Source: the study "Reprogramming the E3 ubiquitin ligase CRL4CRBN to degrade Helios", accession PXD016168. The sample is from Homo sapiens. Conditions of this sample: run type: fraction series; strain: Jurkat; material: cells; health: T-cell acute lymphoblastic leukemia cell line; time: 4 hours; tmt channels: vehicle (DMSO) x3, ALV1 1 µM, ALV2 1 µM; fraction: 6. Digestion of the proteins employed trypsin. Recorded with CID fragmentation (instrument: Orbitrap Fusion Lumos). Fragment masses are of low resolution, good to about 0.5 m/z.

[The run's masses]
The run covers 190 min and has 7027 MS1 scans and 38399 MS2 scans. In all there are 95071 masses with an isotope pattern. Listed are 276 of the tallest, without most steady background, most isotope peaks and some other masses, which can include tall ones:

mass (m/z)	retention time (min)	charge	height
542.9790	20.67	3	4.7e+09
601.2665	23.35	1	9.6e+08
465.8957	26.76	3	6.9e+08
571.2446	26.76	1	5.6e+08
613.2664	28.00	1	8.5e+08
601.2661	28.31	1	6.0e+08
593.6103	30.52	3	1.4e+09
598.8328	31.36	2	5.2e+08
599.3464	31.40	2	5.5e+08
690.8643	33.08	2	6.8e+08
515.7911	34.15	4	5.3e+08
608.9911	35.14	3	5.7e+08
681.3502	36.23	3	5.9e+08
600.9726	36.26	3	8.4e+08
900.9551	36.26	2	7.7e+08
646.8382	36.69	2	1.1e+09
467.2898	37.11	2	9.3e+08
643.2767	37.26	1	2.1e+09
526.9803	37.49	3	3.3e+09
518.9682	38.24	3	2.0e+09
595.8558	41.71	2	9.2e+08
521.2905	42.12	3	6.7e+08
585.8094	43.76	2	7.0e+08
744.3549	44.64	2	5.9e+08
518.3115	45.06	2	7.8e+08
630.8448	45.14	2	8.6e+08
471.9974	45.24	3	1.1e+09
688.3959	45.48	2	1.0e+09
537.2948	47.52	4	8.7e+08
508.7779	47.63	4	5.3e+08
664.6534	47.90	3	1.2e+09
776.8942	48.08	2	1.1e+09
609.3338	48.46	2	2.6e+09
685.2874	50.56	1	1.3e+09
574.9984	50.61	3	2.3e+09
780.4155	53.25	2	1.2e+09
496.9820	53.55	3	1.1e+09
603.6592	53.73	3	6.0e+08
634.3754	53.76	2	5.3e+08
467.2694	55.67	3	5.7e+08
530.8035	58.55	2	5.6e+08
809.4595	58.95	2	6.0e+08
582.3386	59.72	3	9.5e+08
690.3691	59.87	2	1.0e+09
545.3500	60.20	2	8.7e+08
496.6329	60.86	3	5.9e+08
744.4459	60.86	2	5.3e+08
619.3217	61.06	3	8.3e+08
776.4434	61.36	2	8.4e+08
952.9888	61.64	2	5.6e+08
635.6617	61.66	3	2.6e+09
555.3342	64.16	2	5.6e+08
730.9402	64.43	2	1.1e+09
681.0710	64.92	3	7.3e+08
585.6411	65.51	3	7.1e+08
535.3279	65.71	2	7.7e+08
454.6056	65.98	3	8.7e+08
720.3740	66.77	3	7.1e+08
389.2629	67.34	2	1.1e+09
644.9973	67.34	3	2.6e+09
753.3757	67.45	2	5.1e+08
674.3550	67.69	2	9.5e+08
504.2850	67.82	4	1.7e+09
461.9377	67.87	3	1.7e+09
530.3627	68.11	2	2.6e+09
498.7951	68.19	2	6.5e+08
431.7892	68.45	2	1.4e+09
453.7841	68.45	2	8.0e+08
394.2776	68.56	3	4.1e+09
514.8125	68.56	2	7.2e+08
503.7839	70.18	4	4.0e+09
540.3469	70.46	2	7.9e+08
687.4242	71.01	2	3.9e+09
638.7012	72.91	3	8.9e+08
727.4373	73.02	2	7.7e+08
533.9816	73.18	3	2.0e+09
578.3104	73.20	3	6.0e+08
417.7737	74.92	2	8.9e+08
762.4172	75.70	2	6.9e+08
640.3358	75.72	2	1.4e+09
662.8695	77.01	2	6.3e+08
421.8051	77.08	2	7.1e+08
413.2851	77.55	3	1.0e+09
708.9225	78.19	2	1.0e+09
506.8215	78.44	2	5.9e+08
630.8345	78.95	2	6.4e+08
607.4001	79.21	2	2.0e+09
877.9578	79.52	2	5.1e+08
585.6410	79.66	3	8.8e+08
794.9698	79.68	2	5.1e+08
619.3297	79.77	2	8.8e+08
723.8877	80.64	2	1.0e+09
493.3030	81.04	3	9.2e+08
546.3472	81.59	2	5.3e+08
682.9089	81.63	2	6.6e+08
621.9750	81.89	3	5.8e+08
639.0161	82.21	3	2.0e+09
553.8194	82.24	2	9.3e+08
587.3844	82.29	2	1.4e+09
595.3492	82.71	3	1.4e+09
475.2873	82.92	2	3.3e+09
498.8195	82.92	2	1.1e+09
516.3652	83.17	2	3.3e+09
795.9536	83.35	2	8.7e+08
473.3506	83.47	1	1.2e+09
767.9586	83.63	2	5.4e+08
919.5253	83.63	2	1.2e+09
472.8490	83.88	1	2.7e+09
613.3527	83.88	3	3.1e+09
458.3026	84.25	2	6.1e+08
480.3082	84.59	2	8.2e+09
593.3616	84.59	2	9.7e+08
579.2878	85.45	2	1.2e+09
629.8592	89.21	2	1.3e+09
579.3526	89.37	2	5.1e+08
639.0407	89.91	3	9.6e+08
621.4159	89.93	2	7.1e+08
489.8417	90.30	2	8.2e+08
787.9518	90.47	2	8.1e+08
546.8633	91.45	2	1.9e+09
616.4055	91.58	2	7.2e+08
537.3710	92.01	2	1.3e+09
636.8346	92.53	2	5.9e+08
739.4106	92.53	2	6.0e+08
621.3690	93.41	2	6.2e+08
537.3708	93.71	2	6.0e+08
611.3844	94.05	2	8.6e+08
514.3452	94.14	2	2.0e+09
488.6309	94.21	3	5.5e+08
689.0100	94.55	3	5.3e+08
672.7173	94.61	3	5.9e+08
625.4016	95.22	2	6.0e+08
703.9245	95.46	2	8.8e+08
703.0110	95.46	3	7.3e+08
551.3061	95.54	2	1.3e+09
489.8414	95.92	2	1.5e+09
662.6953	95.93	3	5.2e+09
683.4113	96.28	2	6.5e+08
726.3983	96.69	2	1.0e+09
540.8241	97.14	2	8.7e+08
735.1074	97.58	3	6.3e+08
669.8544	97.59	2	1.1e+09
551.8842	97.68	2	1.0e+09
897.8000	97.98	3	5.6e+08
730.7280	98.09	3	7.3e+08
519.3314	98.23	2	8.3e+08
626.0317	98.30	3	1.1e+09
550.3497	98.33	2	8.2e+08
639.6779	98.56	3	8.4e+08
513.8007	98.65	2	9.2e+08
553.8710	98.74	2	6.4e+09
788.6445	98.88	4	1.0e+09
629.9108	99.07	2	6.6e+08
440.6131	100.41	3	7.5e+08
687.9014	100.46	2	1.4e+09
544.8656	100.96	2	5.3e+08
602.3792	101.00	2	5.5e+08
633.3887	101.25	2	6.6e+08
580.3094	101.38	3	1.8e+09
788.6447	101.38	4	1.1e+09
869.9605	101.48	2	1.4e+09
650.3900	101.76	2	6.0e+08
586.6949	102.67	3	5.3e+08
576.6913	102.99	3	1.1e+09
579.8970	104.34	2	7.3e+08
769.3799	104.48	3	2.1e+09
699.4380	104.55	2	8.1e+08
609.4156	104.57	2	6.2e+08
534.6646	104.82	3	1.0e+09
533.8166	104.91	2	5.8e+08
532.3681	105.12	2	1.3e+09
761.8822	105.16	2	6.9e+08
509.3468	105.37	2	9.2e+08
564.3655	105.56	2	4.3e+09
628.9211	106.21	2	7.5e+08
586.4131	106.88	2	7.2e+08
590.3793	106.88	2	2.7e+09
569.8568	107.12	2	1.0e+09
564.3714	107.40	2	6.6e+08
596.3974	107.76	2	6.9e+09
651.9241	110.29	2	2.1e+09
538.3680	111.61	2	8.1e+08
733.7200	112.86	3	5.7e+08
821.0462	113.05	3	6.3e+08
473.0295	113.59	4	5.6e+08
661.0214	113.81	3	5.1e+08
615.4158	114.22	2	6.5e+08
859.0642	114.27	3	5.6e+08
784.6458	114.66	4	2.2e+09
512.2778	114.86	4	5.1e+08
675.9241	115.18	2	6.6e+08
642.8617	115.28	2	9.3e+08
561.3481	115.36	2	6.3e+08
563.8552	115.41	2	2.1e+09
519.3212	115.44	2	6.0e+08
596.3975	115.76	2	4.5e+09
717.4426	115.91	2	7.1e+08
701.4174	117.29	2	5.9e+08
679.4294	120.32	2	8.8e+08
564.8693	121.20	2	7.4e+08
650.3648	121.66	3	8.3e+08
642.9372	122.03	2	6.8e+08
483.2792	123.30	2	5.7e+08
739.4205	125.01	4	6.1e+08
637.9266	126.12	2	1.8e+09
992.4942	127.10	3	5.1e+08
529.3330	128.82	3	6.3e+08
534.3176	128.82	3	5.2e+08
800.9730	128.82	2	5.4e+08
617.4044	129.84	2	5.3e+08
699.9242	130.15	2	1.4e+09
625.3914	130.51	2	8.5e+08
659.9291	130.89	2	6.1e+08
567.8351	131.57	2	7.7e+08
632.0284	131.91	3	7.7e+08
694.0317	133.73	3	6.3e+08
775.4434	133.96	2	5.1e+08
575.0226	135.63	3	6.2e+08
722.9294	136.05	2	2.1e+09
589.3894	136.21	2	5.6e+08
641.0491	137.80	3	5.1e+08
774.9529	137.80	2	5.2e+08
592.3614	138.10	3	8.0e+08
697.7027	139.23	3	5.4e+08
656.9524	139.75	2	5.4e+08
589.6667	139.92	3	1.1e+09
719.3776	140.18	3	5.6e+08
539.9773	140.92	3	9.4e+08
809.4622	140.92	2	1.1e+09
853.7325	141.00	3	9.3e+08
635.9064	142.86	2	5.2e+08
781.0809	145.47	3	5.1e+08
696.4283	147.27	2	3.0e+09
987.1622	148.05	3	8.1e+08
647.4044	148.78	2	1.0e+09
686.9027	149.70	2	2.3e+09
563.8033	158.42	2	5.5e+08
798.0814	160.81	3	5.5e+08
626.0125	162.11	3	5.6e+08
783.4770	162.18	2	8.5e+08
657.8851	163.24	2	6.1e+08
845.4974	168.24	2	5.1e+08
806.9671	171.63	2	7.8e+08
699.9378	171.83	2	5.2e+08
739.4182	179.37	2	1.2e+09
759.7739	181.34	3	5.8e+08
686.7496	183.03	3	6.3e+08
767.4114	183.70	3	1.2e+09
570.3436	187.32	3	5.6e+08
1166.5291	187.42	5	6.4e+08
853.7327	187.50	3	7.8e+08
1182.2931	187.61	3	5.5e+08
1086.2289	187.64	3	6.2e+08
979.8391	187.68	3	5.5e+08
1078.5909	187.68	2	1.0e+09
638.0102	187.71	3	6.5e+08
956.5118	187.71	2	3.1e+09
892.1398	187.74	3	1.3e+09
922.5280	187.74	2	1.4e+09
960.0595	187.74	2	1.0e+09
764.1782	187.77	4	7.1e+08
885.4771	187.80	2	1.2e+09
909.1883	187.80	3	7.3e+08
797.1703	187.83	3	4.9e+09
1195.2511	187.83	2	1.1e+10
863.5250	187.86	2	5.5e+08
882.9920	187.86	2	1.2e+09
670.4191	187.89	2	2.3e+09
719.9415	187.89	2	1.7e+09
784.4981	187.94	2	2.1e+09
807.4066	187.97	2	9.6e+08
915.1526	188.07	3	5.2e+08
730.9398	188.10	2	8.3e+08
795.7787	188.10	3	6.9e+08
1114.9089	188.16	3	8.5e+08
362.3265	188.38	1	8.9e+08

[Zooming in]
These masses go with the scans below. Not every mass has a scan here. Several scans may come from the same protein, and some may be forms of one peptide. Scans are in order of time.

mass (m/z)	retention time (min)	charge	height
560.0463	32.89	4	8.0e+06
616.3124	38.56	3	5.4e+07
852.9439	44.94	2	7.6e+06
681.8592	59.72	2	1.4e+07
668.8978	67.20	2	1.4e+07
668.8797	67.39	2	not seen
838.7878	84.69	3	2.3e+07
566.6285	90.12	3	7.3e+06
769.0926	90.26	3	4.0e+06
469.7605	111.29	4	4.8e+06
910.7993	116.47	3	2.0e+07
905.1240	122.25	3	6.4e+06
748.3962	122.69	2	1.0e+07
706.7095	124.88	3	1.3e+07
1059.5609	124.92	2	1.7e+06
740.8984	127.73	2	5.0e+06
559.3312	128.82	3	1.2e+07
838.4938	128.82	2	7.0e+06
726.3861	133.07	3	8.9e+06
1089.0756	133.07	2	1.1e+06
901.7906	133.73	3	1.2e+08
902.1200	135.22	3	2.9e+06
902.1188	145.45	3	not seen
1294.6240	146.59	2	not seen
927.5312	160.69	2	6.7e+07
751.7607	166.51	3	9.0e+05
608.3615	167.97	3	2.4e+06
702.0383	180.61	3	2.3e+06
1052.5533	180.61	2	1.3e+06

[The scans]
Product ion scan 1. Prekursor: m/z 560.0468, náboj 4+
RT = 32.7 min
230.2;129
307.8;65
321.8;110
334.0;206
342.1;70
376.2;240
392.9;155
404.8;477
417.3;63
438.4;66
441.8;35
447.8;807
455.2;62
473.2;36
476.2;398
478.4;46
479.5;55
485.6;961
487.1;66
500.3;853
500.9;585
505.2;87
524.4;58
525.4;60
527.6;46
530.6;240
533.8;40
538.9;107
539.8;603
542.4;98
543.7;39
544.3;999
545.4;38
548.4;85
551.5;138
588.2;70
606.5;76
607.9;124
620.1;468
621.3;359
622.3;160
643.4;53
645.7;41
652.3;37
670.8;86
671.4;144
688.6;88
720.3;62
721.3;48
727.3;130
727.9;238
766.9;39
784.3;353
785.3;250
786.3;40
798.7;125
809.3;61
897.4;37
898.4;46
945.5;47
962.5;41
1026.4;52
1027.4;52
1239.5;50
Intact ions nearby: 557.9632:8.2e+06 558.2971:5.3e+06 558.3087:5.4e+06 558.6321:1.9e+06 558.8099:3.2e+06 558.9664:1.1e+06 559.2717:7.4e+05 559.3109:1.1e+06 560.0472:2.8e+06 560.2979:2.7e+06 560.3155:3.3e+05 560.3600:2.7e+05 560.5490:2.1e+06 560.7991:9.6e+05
Best match: [TMT6plex]-STSHK[TMT6plex]PDEIYGM[Oxidation]IER, 99%
Fragment annotation: 321.8 b4++; 392.9 y6++; 404.8 b7+++; 417.3 y3; 447.8 b8+++; 485.6 b9+++; 500.3 b5++; 505.2 b3; 539.8 b10+++; 606.5 b7++; 607.9 b12+++; 620.1 y10++; 670.8 b8++; 688.6 b14+++; 727.3 b9++; 784.3 y6; 798.7 y11++; 897.4 y7; 1026.4 y8

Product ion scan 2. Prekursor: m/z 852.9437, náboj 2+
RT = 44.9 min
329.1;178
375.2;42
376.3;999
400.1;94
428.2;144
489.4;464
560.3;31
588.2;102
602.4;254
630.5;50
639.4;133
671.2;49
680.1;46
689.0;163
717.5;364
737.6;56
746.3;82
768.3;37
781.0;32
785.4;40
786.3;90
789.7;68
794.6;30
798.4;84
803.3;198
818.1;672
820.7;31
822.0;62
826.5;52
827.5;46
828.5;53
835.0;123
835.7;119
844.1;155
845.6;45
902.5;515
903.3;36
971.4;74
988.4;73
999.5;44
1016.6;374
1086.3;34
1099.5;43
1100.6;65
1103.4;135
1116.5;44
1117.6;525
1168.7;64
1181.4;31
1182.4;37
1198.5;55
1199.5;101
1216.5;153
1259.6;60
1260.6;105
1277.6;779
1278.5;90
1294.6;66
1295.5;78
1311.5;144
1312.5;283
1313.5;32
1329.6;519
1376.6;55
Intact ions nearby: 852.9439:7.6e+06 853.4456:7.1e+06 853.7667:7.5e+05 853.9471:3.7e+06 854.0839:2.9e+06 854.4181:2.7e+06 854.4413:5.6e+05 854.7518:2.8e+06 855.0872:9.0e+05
Best match: VNDVC[Carbamidomethyl]TNGQDLIK[TMT6plex], 99%
Fragment annotation: 329.1 b3; 376.3 y1; 400.1 a4; 428.2 b4; 489.4 y2; 560.3 a5; 588.2 b5; 602.4 y3; 639.4 y9++; 671.2 b6-H2O; 689.0 y10++; 717.5 y4; 746.3 y11++; 785.4 b7-H2O; 786.3 b7-NH3; 803.3 b7; 828.5 y5-NH3; 844.1 prec-H2O++; 845.6 y5; 902.5 y6; 971.4 b9-NH3; 988.4 b9; 999.5 y7-NH3; 1016.6 y7; 1086.3 b10-NH3; 1100.6 y8-NH3; 1103.4 b10; 1117.6 y8; 1198.5 b11-H2O; 1199.5 b11-NH3; 1216.5 b11; 1259.6 y9-H2O; 1260.6 y9-NH3; 1277.6 y9; 1278.5 y9 13C; 1311.5 b12-H2O; 1312.5 b12-NH3; 1313.5 b12-NH3 13C; 1329.6 b12; 1376.6 y10

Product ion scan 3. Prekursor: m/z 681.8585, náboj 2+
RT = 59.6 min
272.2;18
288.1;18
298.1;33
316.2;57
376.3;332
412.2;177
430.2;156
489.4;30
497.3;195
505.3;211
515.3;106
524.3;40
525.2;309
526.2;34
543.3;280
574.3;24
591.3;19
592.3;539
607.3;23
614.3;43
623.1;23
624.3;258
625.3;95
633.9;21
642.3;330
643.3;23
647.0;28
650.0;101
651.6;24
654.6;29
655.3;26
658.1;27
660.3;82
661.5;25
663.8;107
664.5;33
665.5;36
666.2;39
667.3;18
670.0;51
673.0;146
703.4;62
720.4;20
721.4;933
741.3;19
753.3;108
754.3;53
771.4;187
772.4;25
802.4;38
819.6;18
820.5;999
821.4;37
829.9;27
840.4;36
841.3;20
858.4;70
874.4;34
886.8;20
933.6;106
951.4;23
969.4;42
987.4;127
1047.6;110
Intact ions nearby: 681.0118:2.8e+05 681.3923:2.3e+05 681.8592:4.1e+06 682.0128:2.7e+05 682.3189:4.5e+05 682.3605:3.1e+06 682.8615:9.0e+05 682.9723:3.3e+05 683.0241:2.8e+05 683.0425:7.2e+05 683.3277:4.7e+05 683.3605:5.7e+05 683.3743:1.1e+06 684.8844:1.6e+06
Best match: EWNIVESEK[TMT6plex], 99%
Fragment annotation: 288.1 a2; 298.1 b2-H2O; 316.2 b2; 376.3 y1; 412.2 b3-H2O; 430.2 b3; 505.3 y2; 515.3 a4 or y7-H2O++; 524.3 y7++; 525.2 b4-H2O; 543.3 b4; 574.3 y3-H2O; 592.3 y3; 614.3 a5; 624.3 b5-H2O; 642.3 b5; 643.3 b5 13C; 673.0 prec-H2O++; 703.4 y4-H2O; 721.4 y4; 753.3 b6-H2O; 771.4 b6; 772.4 b6 13C; 802.4 y5-H2O; 820.5 y5; 821.4 y5 13C; 840.4 b7-H2O; 858.4 b7; 933.6 y6; 969.4 b8-H2O; 987.4 b8; 1047.6 y7

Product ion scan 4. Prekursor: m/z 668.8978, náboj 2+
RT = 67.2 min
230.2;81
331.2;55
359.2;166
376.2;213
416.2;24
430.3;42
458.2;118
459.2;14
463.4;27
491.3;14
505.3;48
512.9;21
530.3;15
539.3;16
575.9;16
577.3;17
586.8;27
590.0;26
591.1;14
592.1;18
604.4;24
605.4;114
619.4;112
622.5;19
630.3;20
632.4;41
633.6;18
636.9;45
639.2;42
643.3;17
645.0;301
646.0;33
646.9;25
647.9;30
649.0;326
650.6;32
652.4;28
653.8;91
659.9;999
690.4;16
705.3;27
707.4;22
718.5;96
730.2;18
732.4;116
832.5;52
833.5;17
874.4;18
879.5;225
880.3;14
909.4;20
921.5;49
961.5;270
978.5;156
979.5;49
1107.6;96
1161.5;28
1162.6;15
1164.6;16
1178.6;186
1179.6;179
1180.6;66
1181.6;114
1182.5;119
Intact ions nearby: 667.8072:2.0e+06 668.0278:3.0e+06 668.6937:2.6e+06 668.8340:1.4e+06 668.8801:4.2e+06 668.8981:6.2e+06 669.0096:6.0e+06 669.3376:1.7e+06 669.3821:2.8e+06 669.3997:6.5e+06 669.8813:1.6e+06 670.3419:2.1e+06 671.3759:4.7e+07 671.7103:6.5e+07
Best match: [TMT6plex]-EVFLNEK[TMT6plex], 99%
Fragment annotation: 331.2 a1; 359.2 b1; 376.2 y1; 430.3 a2; 458.2 b2; 459.2 b2 13C; 505.3 y2; 577.3 a3; 605.4 b3; 619.4 y3; 659.9 prec-H2O++; 718.5 b4; 732.4 y4; 832.5 b5; 833.5 b5 13C; 879.5 y5; 880.3 y5 13C; 961.5 b6; 978.5 y6; 979.5 y6 13C

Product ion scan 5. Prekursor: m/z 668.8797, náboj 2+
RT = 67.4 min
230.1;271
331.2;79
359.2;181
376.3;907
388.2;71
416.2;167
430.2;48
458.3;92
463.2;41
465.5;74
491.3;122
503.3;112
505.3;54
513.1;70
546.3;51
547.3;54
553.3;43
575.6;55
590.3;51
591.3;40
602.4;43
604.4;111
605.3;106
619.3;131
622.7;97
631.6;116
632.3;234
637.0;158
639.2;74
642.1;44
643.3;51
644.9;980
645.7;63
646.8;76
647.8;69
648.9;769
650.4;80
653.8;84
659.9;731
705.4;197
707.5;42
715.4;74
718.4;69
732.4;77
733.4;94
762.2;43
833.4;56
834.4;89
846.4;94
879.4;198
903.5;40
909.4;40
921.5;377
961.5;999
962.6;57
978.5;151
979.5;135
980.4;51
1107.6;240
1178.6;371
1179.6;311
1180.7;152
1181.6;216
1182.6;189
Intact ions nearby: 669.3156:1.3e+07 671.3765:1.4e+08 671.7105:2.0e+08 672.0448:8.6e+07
Best match: [TMT6plex]-WSETLDK[TMT6plex], 99%
Fragment annotation: 359.2 y1-NH3; 376.3 y1; 388.2 a1; 416.2 b1; 491.3 y2; 503.3 b2; 604.4 y3; 632.3 b3; 659.9 prec-H2O++; 705.4 y4; 715.4 b4-H2O; 733.4 b4; 834.4 y5; 846.4 b5; 903.5 y6-H2O; 921.5 y6; 961.5 b6; 962.6 b6 13C

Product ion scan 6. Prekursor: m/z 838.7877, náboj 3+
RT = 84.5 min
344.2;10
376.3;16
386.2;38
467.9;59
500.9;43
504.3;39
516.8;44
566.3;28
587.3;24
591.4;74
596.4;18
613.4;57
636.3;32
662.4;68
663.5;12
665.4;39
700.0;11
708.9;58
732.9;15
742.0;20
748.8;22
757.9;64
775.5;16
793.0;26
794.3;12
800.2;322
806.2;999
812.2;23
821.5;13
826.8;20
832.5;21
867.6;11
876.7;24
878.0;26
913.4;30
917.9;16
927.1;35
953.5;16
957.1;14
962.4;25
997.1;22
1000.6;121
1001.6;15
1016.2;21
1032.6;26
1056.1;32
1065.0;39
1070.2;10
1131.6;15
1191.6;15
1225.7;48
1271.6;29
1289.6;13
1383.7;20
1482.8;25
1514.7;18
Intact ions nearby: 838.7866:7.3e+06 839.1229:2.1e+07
Best match: [TMT6plex]-RPLS[Phospho]GPDVGTPQPAGLASGAK[TMT6plex], 90%
Fragment annotation: 376.3 y1; 386.2 b1; 467.9 b7-H3PO4++; 500.9 y9++; 504.3 y3; 516.8 b7++; 566.3 b8++; 591.4 y4; 613.4 y11++; 636.3 b10-H2O++; 662.4 y5; 663.5 y5 13C; 665.4 b4-H3PO4; 708.9 b12-H3PO4++; 742.0 y14++; 775.5 y6; 793.0 b14-H3PO4++; 806.2 prec-H3PO4+++; 832.5 y7; 876.7 y17++; 878.0 b16-H3PO4++; 913.4 b17-H3PO4++; 927.1 b16++; 962.4 b17++; 997.1 b18-H2O++; 1000.6 y9; 1001.6 y9 13C; 1016.2 y20-H3PO4++; 1032.6 b7; 1056.1 y20-H2O++; 1065.0 y20++; 1131.6 b8; 1191.6 b10-H3PO4; 1225.7 y11; 1271.6 b10-H2O; 1289.6 b10; 1383.7 y13; 1482.8 y14; 1514.7 b12

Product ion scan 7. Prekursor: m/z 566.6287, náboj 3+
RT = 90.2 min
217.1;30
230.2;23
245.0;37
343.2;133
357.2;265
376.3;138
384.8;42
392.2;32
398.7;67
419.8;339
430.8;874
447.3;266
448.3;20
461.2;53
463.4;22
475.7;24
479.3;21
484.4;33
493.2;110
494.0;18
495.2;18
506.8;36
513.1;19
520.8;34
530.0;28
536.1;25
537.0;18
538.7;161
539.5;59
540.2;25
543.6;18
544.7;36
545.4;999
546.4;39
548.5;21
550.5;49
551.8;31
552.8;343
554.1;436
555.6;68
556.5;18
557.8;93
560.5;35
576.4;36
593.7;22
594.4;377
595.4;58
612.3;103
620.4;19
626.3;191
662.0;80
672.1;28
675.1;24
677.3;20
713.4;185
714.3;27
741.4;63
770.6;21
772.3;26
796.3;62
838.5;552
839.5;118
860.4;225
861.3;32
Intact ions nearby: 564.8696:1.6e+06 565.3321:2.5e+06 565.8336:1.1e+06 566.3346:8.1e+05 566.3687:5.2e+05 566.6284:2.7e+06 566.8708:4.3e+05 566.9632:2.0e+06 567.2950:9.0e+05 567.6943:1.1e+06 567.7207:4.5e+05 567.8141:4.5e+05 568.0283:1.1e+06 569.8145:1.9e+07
Best match: [TMT6plex]-WC[Carbamidomethyl]HM[Oxidation]PFFAK[TMT6plex], 99%
Fragment annotation: 357.2 b3++; 376.3 y1; 419.8 y5++; 430.8 b4++; 447.3 y2; 448.3 y2 13C; 479.3 b5++; 493.2 y6++; 552.8 b6++; 594.4 y3; 595.4 y3 13C; 626.3 b7++; 662.0 b8++; 713.4 b3; 714.3 b3 13C; 741.4 y4; 838.5 y5; 839.5 y5 13C; 860.4 b4; 861.3 b4 13C

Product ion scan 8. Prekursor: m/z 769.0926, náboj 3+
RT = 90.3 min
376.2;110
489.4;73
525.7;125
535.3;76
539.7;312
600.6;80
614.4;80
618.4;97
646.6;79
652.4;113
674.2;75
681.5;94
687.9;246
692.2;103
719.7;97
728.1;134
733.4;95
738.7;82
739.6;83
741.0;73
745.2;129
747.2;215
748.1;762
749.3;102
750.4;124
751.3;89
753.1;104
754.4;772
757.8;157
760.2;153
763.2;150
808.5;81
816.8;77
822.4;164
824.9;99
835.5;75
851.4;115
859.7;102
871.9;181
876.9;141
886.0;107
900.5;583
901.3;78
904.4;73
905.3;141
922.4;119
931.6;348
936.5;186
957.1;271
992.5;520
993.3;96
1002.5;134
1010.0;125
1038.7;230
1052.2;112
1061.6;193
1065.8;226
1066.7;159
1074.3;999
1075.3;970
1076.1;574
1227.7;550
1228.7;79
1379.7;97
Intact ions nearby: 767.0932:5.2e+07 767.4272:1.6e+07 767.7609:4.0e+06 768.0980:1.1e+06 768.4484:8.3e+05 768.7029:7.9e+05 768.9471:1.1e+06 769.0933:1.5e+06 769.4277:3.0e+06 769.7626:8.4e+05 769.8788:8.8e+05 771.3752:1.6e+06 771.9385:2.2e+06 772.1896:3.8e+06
Best match: [TMT6plex]-GFTSQTARPQAPATVGLAFR, 99%
Fragment annotation: 489.4 y4-NH3; 535.3 b3; 539.7 b8++; 614.4 y12++; 652.4 b10++; 687.9 b11++; 692.2 y13++; 728.1 y14++; 733.4 b5-NH3; 750.4 b5; 822.4 b14++; 851.4 b6; 871.9 b15++; 886.0 y17++; 900.5 b16++; 904.4 b7-H2O; 922.4 b7; 931.6 y9; 936.5 y18++; 957.1 b17++; 992.5 b18++; 1002.5 y10; 1010.0 y19++; 1061.6 b8-NH3; 1227.7 y12; 1228.7 y12 13C

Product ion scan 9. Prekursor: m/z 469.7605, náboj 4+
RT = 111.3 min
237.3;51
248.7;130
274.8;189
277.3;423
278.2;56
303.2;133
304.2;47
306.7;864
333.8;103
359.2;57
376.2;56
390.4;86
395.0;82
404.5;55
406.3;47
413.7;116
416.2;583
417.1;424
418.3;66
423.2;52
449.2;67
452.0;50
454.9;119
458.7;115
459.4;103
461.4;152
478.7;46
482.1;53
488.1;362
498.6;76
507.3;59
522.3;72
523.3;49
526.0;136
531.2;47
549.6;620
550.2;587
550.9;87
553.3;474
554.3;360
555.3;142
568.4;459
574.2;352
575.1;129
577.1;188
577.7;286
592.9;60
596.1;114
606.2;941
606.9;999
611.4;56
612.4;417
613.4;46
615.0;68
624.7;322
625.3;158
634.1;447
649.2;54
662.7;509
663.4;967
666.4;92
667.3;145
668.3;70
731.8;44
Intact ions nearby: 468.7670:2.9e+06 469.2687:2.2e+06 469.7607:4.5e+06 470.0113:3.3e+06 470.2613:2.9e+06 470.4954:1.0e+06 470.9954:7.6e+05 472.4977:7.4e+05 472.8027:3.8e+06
Best match: no confident match

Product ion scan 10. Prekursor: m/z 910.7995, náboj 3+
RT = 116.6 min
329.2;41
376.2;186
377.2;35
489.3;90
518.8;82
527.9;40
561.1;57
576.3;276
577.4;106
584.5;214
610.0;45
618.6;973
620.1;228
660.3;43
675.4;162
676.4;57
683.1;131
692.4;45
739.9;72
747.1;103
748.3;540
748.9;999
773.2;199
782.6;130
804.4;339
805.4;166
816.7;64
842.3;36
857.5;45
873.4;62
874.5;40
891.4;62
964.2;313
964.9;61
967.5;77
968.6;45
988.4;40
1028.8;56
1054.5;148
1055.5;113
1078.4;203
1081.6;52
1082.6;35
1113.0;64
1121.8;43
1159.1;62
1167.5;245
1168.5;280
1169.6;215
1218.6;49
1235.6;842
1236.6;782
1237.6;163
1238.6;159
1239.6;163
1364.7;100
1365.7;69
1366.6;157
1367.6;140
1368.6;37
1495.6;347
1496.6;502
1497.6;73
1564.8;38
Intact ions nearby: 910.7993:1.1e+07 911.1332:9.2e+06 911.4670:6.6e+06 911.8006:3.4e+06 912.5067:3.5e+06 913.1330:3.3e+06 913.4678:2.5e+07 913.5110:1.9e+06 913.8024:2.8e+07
Best match: [TMT6plex]-NGSC[Carbamidomethyl]GVSYIAQEPGNYEVSIK[TMT6plex], 99%
Fragment annotation: 376.2 y1; 377.2 y1 13C; 489.3 y2; 576.3 y3; 577.4 y3 13C; 584.5 b9++; 618.6 y9++; 620.1 b10++; 675.4 y4; 676.4 y4 13C; 683.1 y10++; 747.1 y11++; 748.3 b12++; 782.6 y12++; 804.4 y5 or b6; 891.4 b7; 964.2 y15++ or b16++; 967.5 y6; 968.6 y6 13C; 1054.5 b8; 1055.5 b8 13C; 1078.4 b18++; 1081.6 y7; 1082.6 y7 13C; 1167.5 b9; 1218.6 y9-NH3; 1235.6 y9; 1236.6 y9 13C; 1364.7 y10; 1365.7 y10 13C; 1366.6 b11; 1367.6 b11 13C; 1495.6 b12

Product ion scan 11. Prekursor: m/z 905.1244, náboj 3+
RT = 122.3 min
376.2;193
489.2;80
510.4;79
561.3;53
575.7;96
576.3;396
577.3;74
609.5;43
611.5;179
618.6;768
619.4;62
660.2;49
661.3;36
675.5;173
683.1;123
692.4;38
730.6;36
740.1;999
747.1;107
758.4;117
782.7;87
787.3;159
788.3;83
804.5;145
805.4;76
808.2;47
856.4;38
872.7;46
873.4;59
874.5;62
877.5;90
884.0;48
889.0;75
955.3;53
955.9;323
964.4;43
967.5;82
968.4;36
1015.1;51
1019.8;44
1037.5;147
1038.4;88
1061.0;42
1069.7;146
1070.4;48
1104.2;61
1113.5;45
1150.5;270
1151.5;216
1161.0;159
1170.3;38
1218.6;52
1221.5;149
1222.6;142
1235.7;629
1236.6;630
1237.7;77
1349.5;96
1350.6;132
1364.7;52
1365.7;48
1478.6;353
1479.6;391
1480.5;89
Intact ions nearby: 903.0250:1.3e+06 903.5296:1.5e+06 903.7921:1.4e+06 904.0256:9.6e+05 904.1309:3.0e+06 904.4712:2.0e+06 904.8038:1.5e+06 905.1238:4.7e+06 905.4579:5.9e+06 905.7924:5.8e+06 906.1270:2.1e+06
Compared with scan 10, this peptide measures about 17.03 Da lighter. Recurring here: scan 10's y4, y6, y9, y9++, y10, y10++, y11++ and y12++. Shifted by that mass, divided by the ion's charge: scan 10's b8 to 1037.5, b9 to 1150.5, b10++ to 611.5, b11 to 1349.5, b12 to 1478.6.
Best match: [TMT6plex]-N[Ammonia-loss]GSC[Carbamidomethyl]GVSYIAQEPGNYEVSIK[TMT6plex], 70%
Fragment annotation: 376.2 y1; 489.2 y2; 576.3 y3; 577.3 y3 13C; 611.5 b10++; 618.6 y9++; 660.2 a5; 675.5 y4; 683.1 y10++; 740.1 b12++; 747.1 y11++; 782.7 y12++; 787.3 b6; 804.5 y5; 805.4 y5 13C; 856.4 b7-H2O; 955.9 b16++; 964.4 y15++; 967.5 y6; 968.4 y6 13C; 1037.5 b8; 1038.4 b8 13C; 1069.7 b18++; 1150.5 b9; 1151.5 b9 13C; 1218.6 y9-NH3; 1221.5 b10; 1222.6 b10 13C; 1235.7 y9; 1349.5 b11; 1364.7 y10; 1365.7 y10 13C; 1478.6 b12; 1479.6 b12 13C

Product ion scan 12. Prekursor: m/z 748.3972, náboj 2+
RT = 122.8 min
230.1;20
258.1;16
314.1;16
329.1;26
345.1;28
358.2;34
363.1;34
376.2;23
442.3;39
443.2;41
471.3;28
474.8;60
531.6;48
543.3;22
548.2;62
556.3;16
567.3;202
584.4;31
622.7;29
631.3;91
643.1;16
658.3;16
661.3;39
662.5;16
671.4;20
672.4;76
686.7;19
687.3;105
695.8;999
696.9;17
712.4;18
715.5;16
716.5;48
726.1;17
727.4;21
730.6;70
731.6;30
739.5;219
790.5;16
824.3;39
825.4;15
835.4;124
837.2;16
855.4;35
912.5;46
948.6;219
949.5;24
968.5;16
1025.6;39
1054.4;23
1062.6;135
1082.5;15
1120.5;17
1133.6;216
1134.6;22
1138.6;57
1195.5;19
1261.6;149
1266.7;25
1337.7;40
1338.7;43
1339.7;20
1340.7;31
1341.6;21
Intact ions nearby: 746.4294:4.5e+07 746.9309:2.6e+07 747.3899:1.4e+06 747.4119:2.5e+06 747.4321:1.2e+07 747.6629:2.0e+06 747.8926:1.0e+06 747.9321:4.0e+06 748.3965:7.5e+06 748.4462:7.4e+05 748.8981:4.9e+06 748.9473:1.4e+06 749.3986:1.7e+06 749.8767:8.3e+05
Best match: [TMT6plex]-VITEYLNAQES, 99%
Fragment annotation: 329.1 b1; 345.1 y3-H2O; 363.1 y3; 442.3 b2; 543.3 b3; 548.2 y5; 661.3 y6; 672.4 b4; 739.5 prec-H2O++; 824.3 y7; 825.4 y7 13C; 835.4 b5; 948.6 b6; 949.5 b6 13C; 1054.4 y9; 1062.6 b7; 1133.6 b8; 1134.6 b8 13C; 1261.6 b9

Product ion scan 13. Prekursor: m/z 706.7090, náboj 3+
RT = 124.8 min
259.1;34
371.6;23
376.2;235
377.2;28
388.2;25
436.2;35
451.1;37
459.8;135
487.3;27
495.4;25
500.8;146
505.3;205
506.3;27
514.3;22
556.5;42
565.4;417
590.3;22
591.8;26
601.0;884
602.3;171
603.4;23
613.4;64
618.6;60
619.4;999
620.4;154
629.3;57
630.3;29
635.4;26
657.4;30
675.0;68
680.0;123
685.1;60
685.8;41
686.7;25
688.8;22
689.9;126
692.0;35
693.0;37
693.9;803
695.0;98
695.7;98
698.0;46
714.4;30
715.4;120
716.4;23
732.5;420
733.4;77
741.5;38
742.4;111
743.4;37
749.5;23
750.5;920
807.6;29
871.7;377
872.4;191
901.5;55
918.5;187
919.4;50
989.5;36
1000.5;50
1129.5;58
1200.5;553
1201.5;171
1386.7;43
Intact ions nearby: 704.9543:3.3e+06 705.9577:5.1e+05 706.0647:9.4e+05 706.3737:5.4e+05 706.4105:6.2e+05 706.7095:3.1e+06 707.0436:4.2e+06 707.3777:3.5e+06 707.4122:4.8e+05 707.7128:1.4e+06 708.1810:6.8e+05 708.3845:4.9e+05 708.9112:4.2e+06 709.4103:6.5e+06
Best match: [TMT6plex]-VANVEEEEAWINEK[TMT6plex], 99%
Fragment annotation: 376.2 y1; 377.2 y1 13C; 459.8 y5++; 487.3 y2-H2O; 495.4 y6++; 500.8 b7++; 505.3 y2; 506.3 y2 13C; 514.3 b3; 565.4 b8++; 601.0 b9++; 602.3 y3-NH3; 603.4 y3-NH3 13C; 613.4 b4; 619.4 y3; 620.4 y3 13C; 680.0 y9-H2O++; 688.8 y9++; 693.9 b10++; 715.4 y4-NH3; 716.4 y4-NH3 13C; 732.5 y4; 733.4 y4 13C; 741.5 b11-H2O++; 742.4 b5; 743.4 b5 13C; 750.5 b11++; 807.6 b12++; 871.7 b13++; 901.5 y5-NH3; 918.5 y5; 919.4 y5 13C; 989.5 y6; 1000.5 b7; 1129.5 b8; 1200.5 b9; 1201.5 b9 13C; 1386.7 b10

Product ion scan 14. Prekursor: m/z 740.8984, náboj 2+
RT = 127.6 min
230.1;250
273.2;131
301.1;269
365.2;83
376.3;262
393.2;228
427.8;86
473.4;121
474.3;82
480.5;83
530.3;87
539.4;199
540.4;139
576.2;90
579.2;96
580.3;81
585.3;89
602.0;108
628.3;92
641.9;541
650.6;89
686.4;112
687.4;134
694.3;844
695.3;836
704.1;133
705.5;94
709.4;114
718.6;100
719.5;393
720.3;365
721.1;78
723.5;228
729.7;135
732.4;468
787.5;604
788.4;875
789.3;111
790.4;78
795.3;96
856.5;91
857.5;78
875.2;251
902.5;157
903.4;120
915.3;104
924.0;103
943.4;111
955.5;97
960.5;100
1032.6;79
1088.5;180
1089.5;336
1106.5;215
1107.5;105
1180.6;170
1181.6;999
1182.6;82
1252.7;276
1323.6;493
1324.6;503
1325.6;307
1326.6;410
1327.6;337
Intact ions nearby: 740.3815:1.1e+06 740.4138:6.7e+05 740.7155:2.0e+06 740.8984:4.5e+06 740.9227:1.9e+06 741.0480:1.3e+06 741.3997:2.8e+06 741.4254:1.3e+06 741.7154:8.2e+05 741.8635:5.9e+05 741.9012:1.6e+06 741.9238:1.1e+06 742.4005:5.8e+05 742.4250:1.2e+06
Best match: [TMT6plex]-YWDTFYK[TMT6plex], 99%
Fragment annotation: 365.2 a1; 376.3 y1; 393.2 b1; 539.4 y2; 579.2 b2; 686.4 y3; 694.3 b3; 732.4 prec-H2O++; 787.5 y4; 795.3 b4; 902.5 y5; 1088.5 y6

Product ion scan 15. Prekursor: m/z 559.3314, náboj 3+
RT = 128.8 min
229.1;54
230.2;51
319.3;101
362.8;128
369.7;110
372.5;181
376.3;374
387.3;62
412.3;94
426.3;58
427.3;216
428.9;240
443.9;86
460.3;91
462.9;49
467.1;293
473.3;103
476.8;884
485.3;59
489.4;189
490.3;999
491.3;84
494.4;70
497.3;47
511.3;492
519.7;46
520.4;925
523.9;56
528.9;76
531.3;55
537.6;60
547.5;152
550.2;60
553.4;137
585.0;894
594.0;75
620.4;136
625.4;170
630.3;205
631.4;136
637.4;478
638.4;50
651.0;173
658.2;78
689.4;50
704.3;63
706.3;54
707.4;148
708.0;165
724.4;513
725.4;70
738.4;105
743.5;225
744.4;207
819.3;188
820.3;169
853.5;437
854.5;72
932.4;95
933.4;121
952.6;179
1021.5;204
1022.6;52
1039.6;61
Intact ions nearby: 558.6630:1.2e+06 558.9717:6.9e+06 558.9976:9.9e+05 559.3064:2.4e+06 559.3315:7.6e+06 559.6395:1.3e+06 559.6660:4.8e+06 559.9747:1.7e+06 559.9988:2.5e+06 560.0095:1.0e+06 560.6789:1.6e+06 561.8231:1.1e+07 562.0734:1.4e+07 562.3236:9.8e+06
Best match: [TMT6plex]-PVAGALDVSFNK[TMT6plex], 99%
Fragment annotation: 319.3 y3++; 362.8 y4++; 369.7 b6++; 376.3 y1; 412.3 y5++; 426.3 b2; 427.3 b7++; 473.3 y2-NH3; 476.8 b8++; 490.3 y2; 491.3 y2 13C; 497.3 b3; 511.3 b9-H2O++; 520.4 b9++; 585.0 b10-H2O++; 594.0 b10++; 620.4 y3-NH3; 625.4 b5; 637.4 y3; 638.4 y3 13C; 651.0 b11++; 706.3 y4-H2O; 707.4 y4-NH3; 724.4 y4; 725.4 y4 13C; 738.4 b6; 853.5 b7; 854.5 b7 13C; 952.6 b8; 1039.6 b9

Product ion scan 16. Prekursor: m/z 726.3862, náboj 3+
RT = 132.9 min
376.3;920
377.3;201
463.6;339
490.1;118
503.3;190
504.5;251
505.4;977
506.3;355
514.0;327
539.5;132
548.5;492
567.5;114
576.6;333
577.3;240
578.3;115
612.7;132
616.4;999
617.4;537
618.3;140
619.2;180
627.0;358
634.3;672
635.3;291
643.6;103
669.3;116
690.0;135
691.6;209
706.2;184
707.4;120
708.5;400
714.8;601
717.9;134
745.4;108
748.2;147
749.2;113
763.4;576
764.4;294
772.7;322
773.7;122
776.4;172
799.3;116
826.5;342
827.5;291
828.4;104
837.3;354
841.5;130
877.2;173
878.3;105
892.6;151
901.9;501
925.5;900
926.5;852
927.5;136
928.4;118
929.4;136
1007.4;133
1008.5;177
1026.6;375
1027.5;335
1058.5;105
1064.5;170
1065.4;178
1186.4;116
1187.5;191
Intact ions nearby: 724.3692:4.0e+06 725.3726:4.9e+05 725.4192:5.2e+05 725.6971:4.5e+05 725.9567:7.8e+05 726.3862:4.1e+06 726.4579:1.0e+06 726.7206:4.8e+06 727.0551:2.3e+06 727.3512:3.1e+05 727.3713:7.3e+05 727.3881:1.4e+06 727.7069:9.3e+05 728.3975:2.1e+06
Best match: [TMT6plex]-C[Carbamidomethyl]ILPLVTSGDEEEEK[TMT6plex], 99%
Fragment annotation: 376.3 y1; 377.3 y1 13C; 503.3 b2; 505.4 y2; 506.3 y2 13C; 514.0 b7++; 548.5 b8-H2O++; 576.6 y8++; 616.4 b3; 617.4 b3 13C; 627.0 y9++; 634.3 y3; 635.3 y3 13C; 643.6 b10++; 745.4 y4-H2O; 763.4 y4; 764.4 y4 13C; 772.7 b12++; 826.5 b5; 892.6 y5 or b14-H2O++; 901.9 b14++; 925.5 b6; 1007.4 y6; 1026.6 b7; 1064.5 y7

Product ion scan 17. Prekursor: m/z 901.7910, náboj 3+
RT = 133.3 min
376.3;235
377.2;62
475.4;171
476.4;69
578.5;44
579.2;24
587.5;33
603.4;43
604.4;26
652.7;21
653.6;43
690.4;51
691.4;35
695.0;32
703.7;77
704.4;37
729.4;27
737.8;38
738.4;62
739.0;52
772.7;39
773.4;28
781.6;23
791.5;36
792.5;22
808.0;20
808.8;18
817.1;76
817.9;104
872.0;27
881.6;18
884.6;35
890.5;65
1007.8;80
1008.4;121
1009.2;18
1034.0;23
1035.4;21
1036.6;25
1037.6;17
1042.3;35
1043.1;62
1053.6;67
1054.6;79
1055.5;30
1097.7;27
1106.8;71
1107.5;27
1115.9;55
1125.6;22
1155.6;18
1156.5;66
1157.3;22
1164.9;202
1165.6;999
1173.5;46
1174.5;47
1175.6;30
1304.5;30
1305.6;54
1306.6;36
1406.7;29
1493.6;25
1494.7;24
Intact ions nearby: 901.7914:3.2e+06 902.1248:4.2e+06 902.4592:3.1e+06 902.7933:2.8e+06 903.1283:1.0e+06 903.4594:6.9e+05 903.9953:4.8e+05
Best match: [TMT6plex]-DLNSQADSLMTSSAFDTSQVK[TMT6plex], 90%
Fragment annotation: 376.3 y1; 377.2 y1 13C; 475.4 y2; 476.4 y2 13C; 603.4 y3; 690.4 y4; 791.5 y5; 792.5 y5 13C; 1036.6 y7-NH3; 1037.6 y7-NH3 13C; 1053.6 y7; 1156.5 b9-NH3; 1157.3 b9-NH3 13C; 1164.9 b20++; 1173.5 b9; 1304.5 b10

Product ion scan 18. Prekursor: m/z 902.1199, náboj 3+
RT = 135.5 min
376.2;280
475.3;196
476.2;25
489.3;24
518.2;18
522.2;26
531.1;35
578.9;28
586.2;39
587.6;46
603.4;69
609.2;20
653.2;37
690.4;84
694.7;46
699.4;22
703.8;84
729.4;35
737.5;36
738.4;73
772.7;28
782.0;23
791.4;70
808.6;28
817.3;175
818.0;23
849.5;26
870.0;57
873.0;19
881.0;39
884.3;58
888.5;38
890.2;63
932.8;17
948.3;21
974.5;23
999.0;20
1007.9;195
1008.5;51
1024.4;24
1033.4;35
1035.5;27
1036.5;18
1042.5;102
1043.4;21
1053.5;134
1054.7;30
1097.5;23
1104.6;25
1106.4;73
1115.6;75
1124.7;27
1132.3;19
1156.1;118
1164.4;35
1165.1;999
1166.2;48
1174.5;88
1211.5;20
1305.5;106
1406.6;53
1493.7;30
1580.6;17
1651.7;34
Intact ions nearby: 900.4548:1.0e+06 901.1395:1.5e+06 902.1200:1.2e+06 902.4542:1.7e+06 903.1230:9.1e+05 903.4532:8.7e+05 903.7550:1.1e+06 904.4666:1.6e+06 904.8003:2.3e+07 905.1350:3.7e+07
Against scan 17, this peptide measures about 0.99 Da heavier. The peaks in common include scan 17's b20++, y1, y2, y3, y4, y5 and y7.
Best match: [TMT6plex]-DLN[Deamidated]SQADSLMTSSAFDTSQVK[TMT6plex], 70%; [TMT6plex]-DLNSQ[Deamidated]ADSLMTSSAFDTSQVK[TMT6plex], 20%
Localization is not certain.
Fragment annotation (top candidate): 376.2 y1; 475.3 y2; 476.2 y2 13C; 603.4 y3; 653.2 b10++; 690.4 y4; 703.8 b11++; 738.4 b12-H2O++; 782.0 b13-H2O++; 791.4 y5; 817.3 b14-H2O++; 888.5 y6-H2O; 948.3 b16-H2O++; 974.5 b7; 999.0 b17-H2O++; 1007.9 b17++; 1033.4 a8; 1035.5 y7-H2O; 1042.5 b18-H2O++; 1053.5 y7; 1156.1 b20-H2O++; 1165.1 b20++; 1174.5 b9; 1211.5 y9; 1305.5 b10; 1406.6 b11; 1493.7 b12; 1580.6 b13; 1651.7 b14

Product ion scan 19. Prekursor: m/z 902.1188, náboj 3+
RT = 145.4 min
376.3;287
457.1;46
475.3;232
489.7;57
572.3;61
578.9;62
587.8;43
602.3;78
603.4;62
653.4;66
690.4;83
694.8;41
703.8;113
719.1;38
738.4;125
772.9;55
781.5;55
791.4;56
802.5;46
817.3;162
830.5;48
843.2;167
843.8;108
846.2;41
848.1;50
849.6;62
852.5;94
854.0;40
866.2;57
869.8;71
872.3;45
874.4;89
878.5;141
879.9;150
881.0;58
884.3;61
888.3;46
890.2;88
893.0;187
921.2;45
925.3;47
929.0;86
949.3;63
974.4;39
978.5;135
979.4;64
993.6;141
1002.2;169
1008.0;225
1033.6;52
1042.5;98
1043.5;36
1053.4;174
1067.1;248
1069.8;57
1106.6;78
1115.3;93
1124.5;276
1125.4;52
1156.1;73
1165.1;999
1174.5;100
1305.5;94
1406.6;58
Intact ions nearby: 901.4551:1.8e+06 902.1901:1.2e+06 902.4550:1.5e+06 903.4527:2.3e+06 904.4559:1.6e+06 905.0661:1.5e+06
Relative to scan 17, the neutral mass is about 0.98 Da heavier. Recurring here: scan 17's b20++, y1, y2, y4, y5 and y7.
Best match: [TMT6plex]-DLNSQ[Deamidated]ADSLMTSSAFDTSQVK[TMT6plex], 55%; [TMT6plex]-DLN[Deamidated]SQADSLMTSSAFDTSQVK[TMT6plex], 35%
Localization is not certain.
Fragment annotation (top candidate): 376.3 y1; 475.3 y2; 572.3 b3; 653.4 b10++; 690.4 y4; 694.8 b11-H2O++; 703.8 b11++; 738.4 b12-H2O++; 791.4 y5; 817.3 b14-H2O++; 974.4 b7; 1008.0 b17++; 1042.5 b18-H2O++; 1053.4 y7; 1067.1 y18++; 1124.5 y8; 1125.4 y8 13C; 1156.1 b20-H2O++; 1165.1 b20++; 1174.5 b9; 1305.5 b10; 1406.6 b11

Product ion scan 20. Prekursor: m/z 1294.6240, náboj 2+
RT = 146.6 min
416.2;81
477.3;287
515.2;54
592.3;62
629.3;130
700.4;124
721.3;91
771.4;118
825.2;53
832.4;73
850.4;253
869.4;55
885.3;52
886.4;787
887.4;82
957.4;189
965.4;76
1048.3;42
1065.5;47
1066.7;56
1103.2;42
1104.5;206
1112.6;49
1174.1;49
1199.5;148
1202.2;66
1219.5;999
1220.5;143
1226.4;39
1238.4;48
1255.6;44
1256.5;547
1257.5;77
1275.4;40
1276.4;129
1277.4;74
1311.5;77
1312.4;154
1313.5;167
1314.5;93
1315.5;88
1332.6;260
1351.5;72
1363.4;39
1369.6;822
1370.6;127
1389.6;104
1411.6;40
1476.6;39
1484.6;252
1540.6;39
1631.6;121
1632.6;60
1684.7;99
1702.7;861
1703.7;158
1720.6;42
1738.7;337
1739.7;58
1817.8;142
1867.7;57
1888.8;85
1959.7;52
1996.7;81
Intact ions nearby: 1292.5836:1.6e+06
Best match: [TMT6plex]-GEVNAADAFDIGSFDEEDTK[TMT6plex], 99%
Fragment annotation: 416.2 b2; 477.3 y2; 515.2 b3; 592.3 y3; 629.3 b4; 700.4 b5; 721.3 y4; 771.4 b6; 832.4 y5-H2O; 850.4 y5; 869.4 b7-NH3; 886.4 b7; 887.4 b7 13C; 957.4 b8; 965.4 y6; 1104.5 b9; 1112.6 y7; 1199.5 y8; 1219.5 b10; 1220.5 b10 13C; 1256.5 y9; 1257.5 y9 13C; 1332.6 b11; 1351.5 y10-H2O; 1369.6 y10; 1370.6 y10 13C; 1389.6 b12; 1476.6 b13; 1484.6 y11; 1631.6 y12; 1632.6 y12 13C; 1684.7 y13-H2O; 1702.7 y13; 1703.7 y13 13C; 1720.6 b15-H2O; 1738.7 b15; 1739.7 b15 13C; 1817.8 y14; 1867.7 b16; 1888.8 y15; 1959.7 y16

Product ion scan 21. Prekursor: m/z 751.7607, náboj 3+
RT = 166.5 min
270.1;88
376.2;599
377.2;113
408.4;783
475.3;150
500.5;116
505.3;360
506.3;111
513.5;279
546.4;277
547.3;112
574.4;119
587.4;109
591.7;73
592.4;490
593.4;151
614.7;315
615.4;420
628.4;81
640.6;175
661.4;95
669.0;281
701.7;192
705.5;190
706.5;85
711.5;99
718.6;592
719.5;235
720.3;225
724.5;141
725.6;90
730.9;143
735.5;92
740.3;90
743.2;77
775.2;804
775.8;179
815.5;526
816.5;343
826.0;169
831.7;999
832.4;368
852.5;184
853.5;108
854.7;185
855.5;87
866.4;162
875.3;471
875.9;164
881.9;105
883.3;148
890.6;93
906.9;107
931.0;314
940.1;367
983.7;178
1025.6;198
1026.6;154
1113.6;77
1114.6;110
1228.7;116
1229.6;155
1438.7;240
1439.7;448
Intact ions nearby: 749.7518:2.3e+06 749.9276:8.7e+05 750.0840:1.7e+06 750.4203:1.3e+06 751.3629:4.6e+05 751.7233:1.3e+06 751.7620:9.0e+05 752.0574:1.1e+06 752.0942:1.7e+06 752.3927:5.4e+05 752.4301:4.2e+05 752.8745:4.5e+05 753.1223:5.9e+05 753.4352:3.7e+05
Best match: [TMT6plex]-APLNVQFNS[Formyl]PLPGDAVK[TMT6plex], 90%
Fragment annotation: 376.2 y1; 377.2 y1 13C; 408.4 y6++; 475.3 y2; 513.5 y8++; 546.4 y3; 547.3 y3 13C; 614.7 b9++; 661.4 y4; 701.7 y11++; 724.5 b5; 815.5 y6; 816.5 y6 13C; 852.5 b6; 853.5 b6 13C; 854.7 b14++; 1025.6 y8; 1026.6 y8 13C; 1113.6 b8; 1228.7 b9; 1438.7 b11

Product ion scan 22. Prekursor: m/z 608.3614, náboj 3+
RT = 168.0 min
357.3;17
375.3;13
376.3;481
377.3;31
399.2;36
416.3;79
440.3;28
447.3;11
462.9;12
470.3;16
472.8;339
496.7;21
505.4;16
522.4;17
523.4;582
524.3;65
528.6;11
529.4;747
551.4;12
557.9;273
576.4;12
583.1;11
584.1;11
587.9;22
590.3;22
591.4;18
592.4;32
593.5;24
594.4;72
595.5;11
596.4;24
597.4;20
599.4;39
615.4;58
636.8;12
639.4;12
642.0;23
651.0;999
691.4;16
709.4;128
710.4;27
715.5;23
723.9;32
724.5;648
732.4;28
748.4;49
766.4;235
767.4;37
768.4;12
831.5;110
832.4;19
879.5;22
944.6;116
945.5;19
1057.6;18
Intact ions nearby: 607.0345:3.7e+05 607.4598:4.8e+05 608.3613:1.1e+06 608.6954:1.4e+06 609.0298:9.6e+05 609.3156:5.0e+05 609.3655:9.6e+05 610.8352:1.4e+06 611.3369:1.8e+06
Best match: [TMT6plex]-SQSSLVLIGDAFK[TMT6plex], 99%
Fragment annotation: 376.3 y1; 377.3 y1 13C; 416.3 b6++; 440.3 y6++; 472.8 b7++; 523.4 y2; 524.3 y2 13C; 529.4 b8++; 557.9 b9++; 594.4 y3; 595.5 y3 13C; 615.4 b10++; 642.0 b11-H2O++; 651.0 b11++; 709.4 y4; 710.4 y4 13C; 724.5 b12++; 732.4 b5; 748.4 y5-H2O; 766.4 y5; 767.4 y5 13C; 831.5 b6; 832.4 b6 13C; 879.5 y6; 944.6 b7; 945.5 b7 13C

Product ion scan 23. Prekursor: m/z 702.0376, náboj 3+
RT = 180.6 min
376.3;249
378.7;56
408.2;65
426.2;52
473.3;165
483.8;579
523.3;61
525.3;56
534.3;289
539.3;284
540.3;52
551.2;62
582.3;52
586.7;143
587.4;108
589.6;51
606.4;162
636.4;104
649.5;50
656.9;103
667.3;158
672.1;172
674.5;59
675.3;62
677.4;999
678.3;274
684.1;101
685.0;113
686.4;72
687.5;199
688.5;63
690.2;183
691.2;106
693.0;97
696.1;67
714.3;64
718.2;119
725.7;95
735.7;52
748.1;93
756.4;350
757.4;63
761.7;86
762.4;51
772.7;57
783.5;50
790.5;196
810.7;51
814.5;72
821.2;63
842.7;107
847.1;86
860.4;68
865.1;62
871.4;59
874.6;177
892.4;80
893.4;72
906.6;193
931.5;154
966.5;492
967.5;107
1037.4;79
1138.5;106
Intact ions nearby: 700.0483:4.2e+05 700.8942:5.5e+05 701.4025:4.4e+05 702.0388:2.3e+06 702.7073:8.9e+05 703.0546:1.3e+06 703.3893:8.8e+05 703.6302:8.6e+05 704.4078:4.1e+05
Best match: YFTLGLPTGSTPLGC[Carbamidomethyl]YK[TMT6plex], 99%
Fragment annotation: 376.3 y1; 378.7 y4++; 483.8 y6++; 525.3 b4; 534.3 y7++; 539.3 y2; 540.3 y2 13C; 582.3 b5; 606.4 y9++; 656.9 y10++; 667.3 a6; 677.4 b6-H2O; 678.3 b6-H2O 13C; 756.4 y4; 757.4 y4 13C; 783.5 b15++; 790.5 y13++; 847.1 y14++; 865.1 b16++; 966.5 y6; 967.5 y6 13C; 1037.4 b10; 1138.5 b11

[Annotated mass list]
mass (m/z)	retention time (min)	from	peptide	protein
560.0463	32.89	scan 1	[TMT6plex]-STSHK[TMT6plex]PDEIYGM[Oxidation]IER	METTL3
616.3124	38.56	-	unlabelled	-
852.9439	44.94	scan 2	VNDVC[Carbamidomethyl]TNGQDLIK[TMT6plex]	SPTAN1
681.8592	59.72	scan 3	EWNIVESEK[TMT6plex]	RTF1
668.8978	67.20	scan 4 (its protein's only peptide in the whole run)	[TMT6plex]-EVFLNEK[TMT6plex]	GZF1 (rests on one peptide)
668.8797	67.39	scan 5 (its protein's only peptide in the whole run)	[TMT6plex]-WSETLDK[TMT6plex]	ZSWIM1 (rests on one peptide)
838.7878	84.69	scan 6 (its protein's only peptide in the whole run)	[TMT6plex]-RPLS[Phospho]GPDVGTPQPAGLASGAK[TMT6plex]	PAK4 (rests on one peptide)
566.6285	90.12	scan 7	[TMT6plex]-WC[Carbamidomethyl]HM[Oxidation]PFFAK[TMT6plex]	RTF1
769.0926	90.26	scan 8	[TMT6plex]-GFTSQTARPQAPATVGLAFR	ELOB
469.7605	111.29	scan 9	unlabelled	-
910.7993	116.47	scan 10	[TMT6plex]-NGSC[Carbamidomethyl]GVSYIAQEPGNYEVSIK[TMT6plex]	FLNB
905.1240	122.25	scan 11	[TMT6plex]-N[Ammonia-loss]GSC[Carbamidomethyl]GVSYIAQEPGNYEVSIK[TMT6plex] (uncertain)	FLNB, if the peptide is right
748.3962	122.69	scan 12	[TMT6plex]-VITEYLNAQES	SND1
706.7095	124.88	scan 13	[TMT6plex]-VANVEEEEAWINEK[TMT6plex]	SPTAN1
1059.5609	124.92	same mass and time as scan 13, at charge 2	[TMT6plex]-VANVEEEEAWINEK[TMT6plex]	SPTAN1
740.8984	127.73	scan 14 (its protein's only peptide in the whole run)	[TMT6plex]-YWDTFYK[TMT6plex]	METTL8 (rests on one peptide)
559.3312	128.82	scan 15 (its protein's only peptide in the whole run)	[TMT6plex]-PVAGALDVSFNK[TMT6plex]	COPS8 (rests on one peptide)
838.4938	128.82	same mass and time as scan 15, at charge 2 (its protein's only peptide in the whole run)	[TMT6plex]-PVAGALDVSFNK[TMT6plex]	COPS8 (rests on one peptide)
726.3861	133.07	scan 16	[TMT6plex]-C[Carbamidomethyl]ILPLVTSGDEEEEK[TMT6plex]	ERLEC1
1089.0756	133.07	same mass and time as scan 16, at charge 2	[TMT6plex]-C[Carbamidomethyl]ILPLVTSGDEEEEK[TMT6plex]	ERLEC1
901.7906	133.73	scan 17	[TMT6plex]-DLNSQADSLMTSSAFDTSQVK[TMT6plex]	SPTAN1
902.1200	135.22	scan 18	[TMT6plex]-DLN[Deamidated]SQADSLMTSSAFDTSQVK[TMT6plex] (site uncertain)	SPTAN1
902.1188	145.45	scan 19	[TMT6plex]-DLNSQ[Deamidated]ADSLMTSSAFDTSQVK[TMT6plex] (site uncertain)	SPTAN1
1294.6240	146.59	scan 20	[TMT6plex]-GEVNAADAFDIGSFDEEDTK[TMT6plex]	GRK2 (or a close relative)
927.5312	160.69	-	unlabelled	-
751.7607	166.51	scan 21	[TMT6plex]-APLNVQFNS[Formyl]PLPGDAVK[TMT6plex]	FLNB
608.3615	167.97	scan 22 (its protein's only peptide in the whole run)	[TMT6plex]-SQSSLVLIGDAFK[TMT6plex]	MYOM2 (rests on one peptide)
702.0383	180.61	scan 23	YFTLGLPTGSTPLGC[Carbamidomethyl]YK[TMT6plex]	GNPDA1 (or a close relative)
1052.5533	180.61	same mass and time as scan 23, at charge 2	YFTLGLPTGSTPLGC[Carbamidomethyl]YK[TMT6plex]	GNPDA1 (or a close relative)

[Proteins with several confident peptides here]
- Scans 2, 13, 17, 18 and 19: 3 peptides of Spectrin alpha chain, non-erythrocytic 1 (SPTAN1, Q13813). These scans cover residues 1716-1736, 1876-1889 and 1926-1938 of its 2472 residues.
- Scans 3 and 7: 2 peptides of RNA polymerase-associated protein RTF1 homolog (RTF1, Q92541). These scans cover residues 372-380 and 569-577 of its 710 residues.
- Scans 10 and 21: 2 peptides of Filamin-B (FLNB, O75369). These scans cover residues 878-894 and 2245-2265 of its 2602 residues. Scan 11 may belong here too.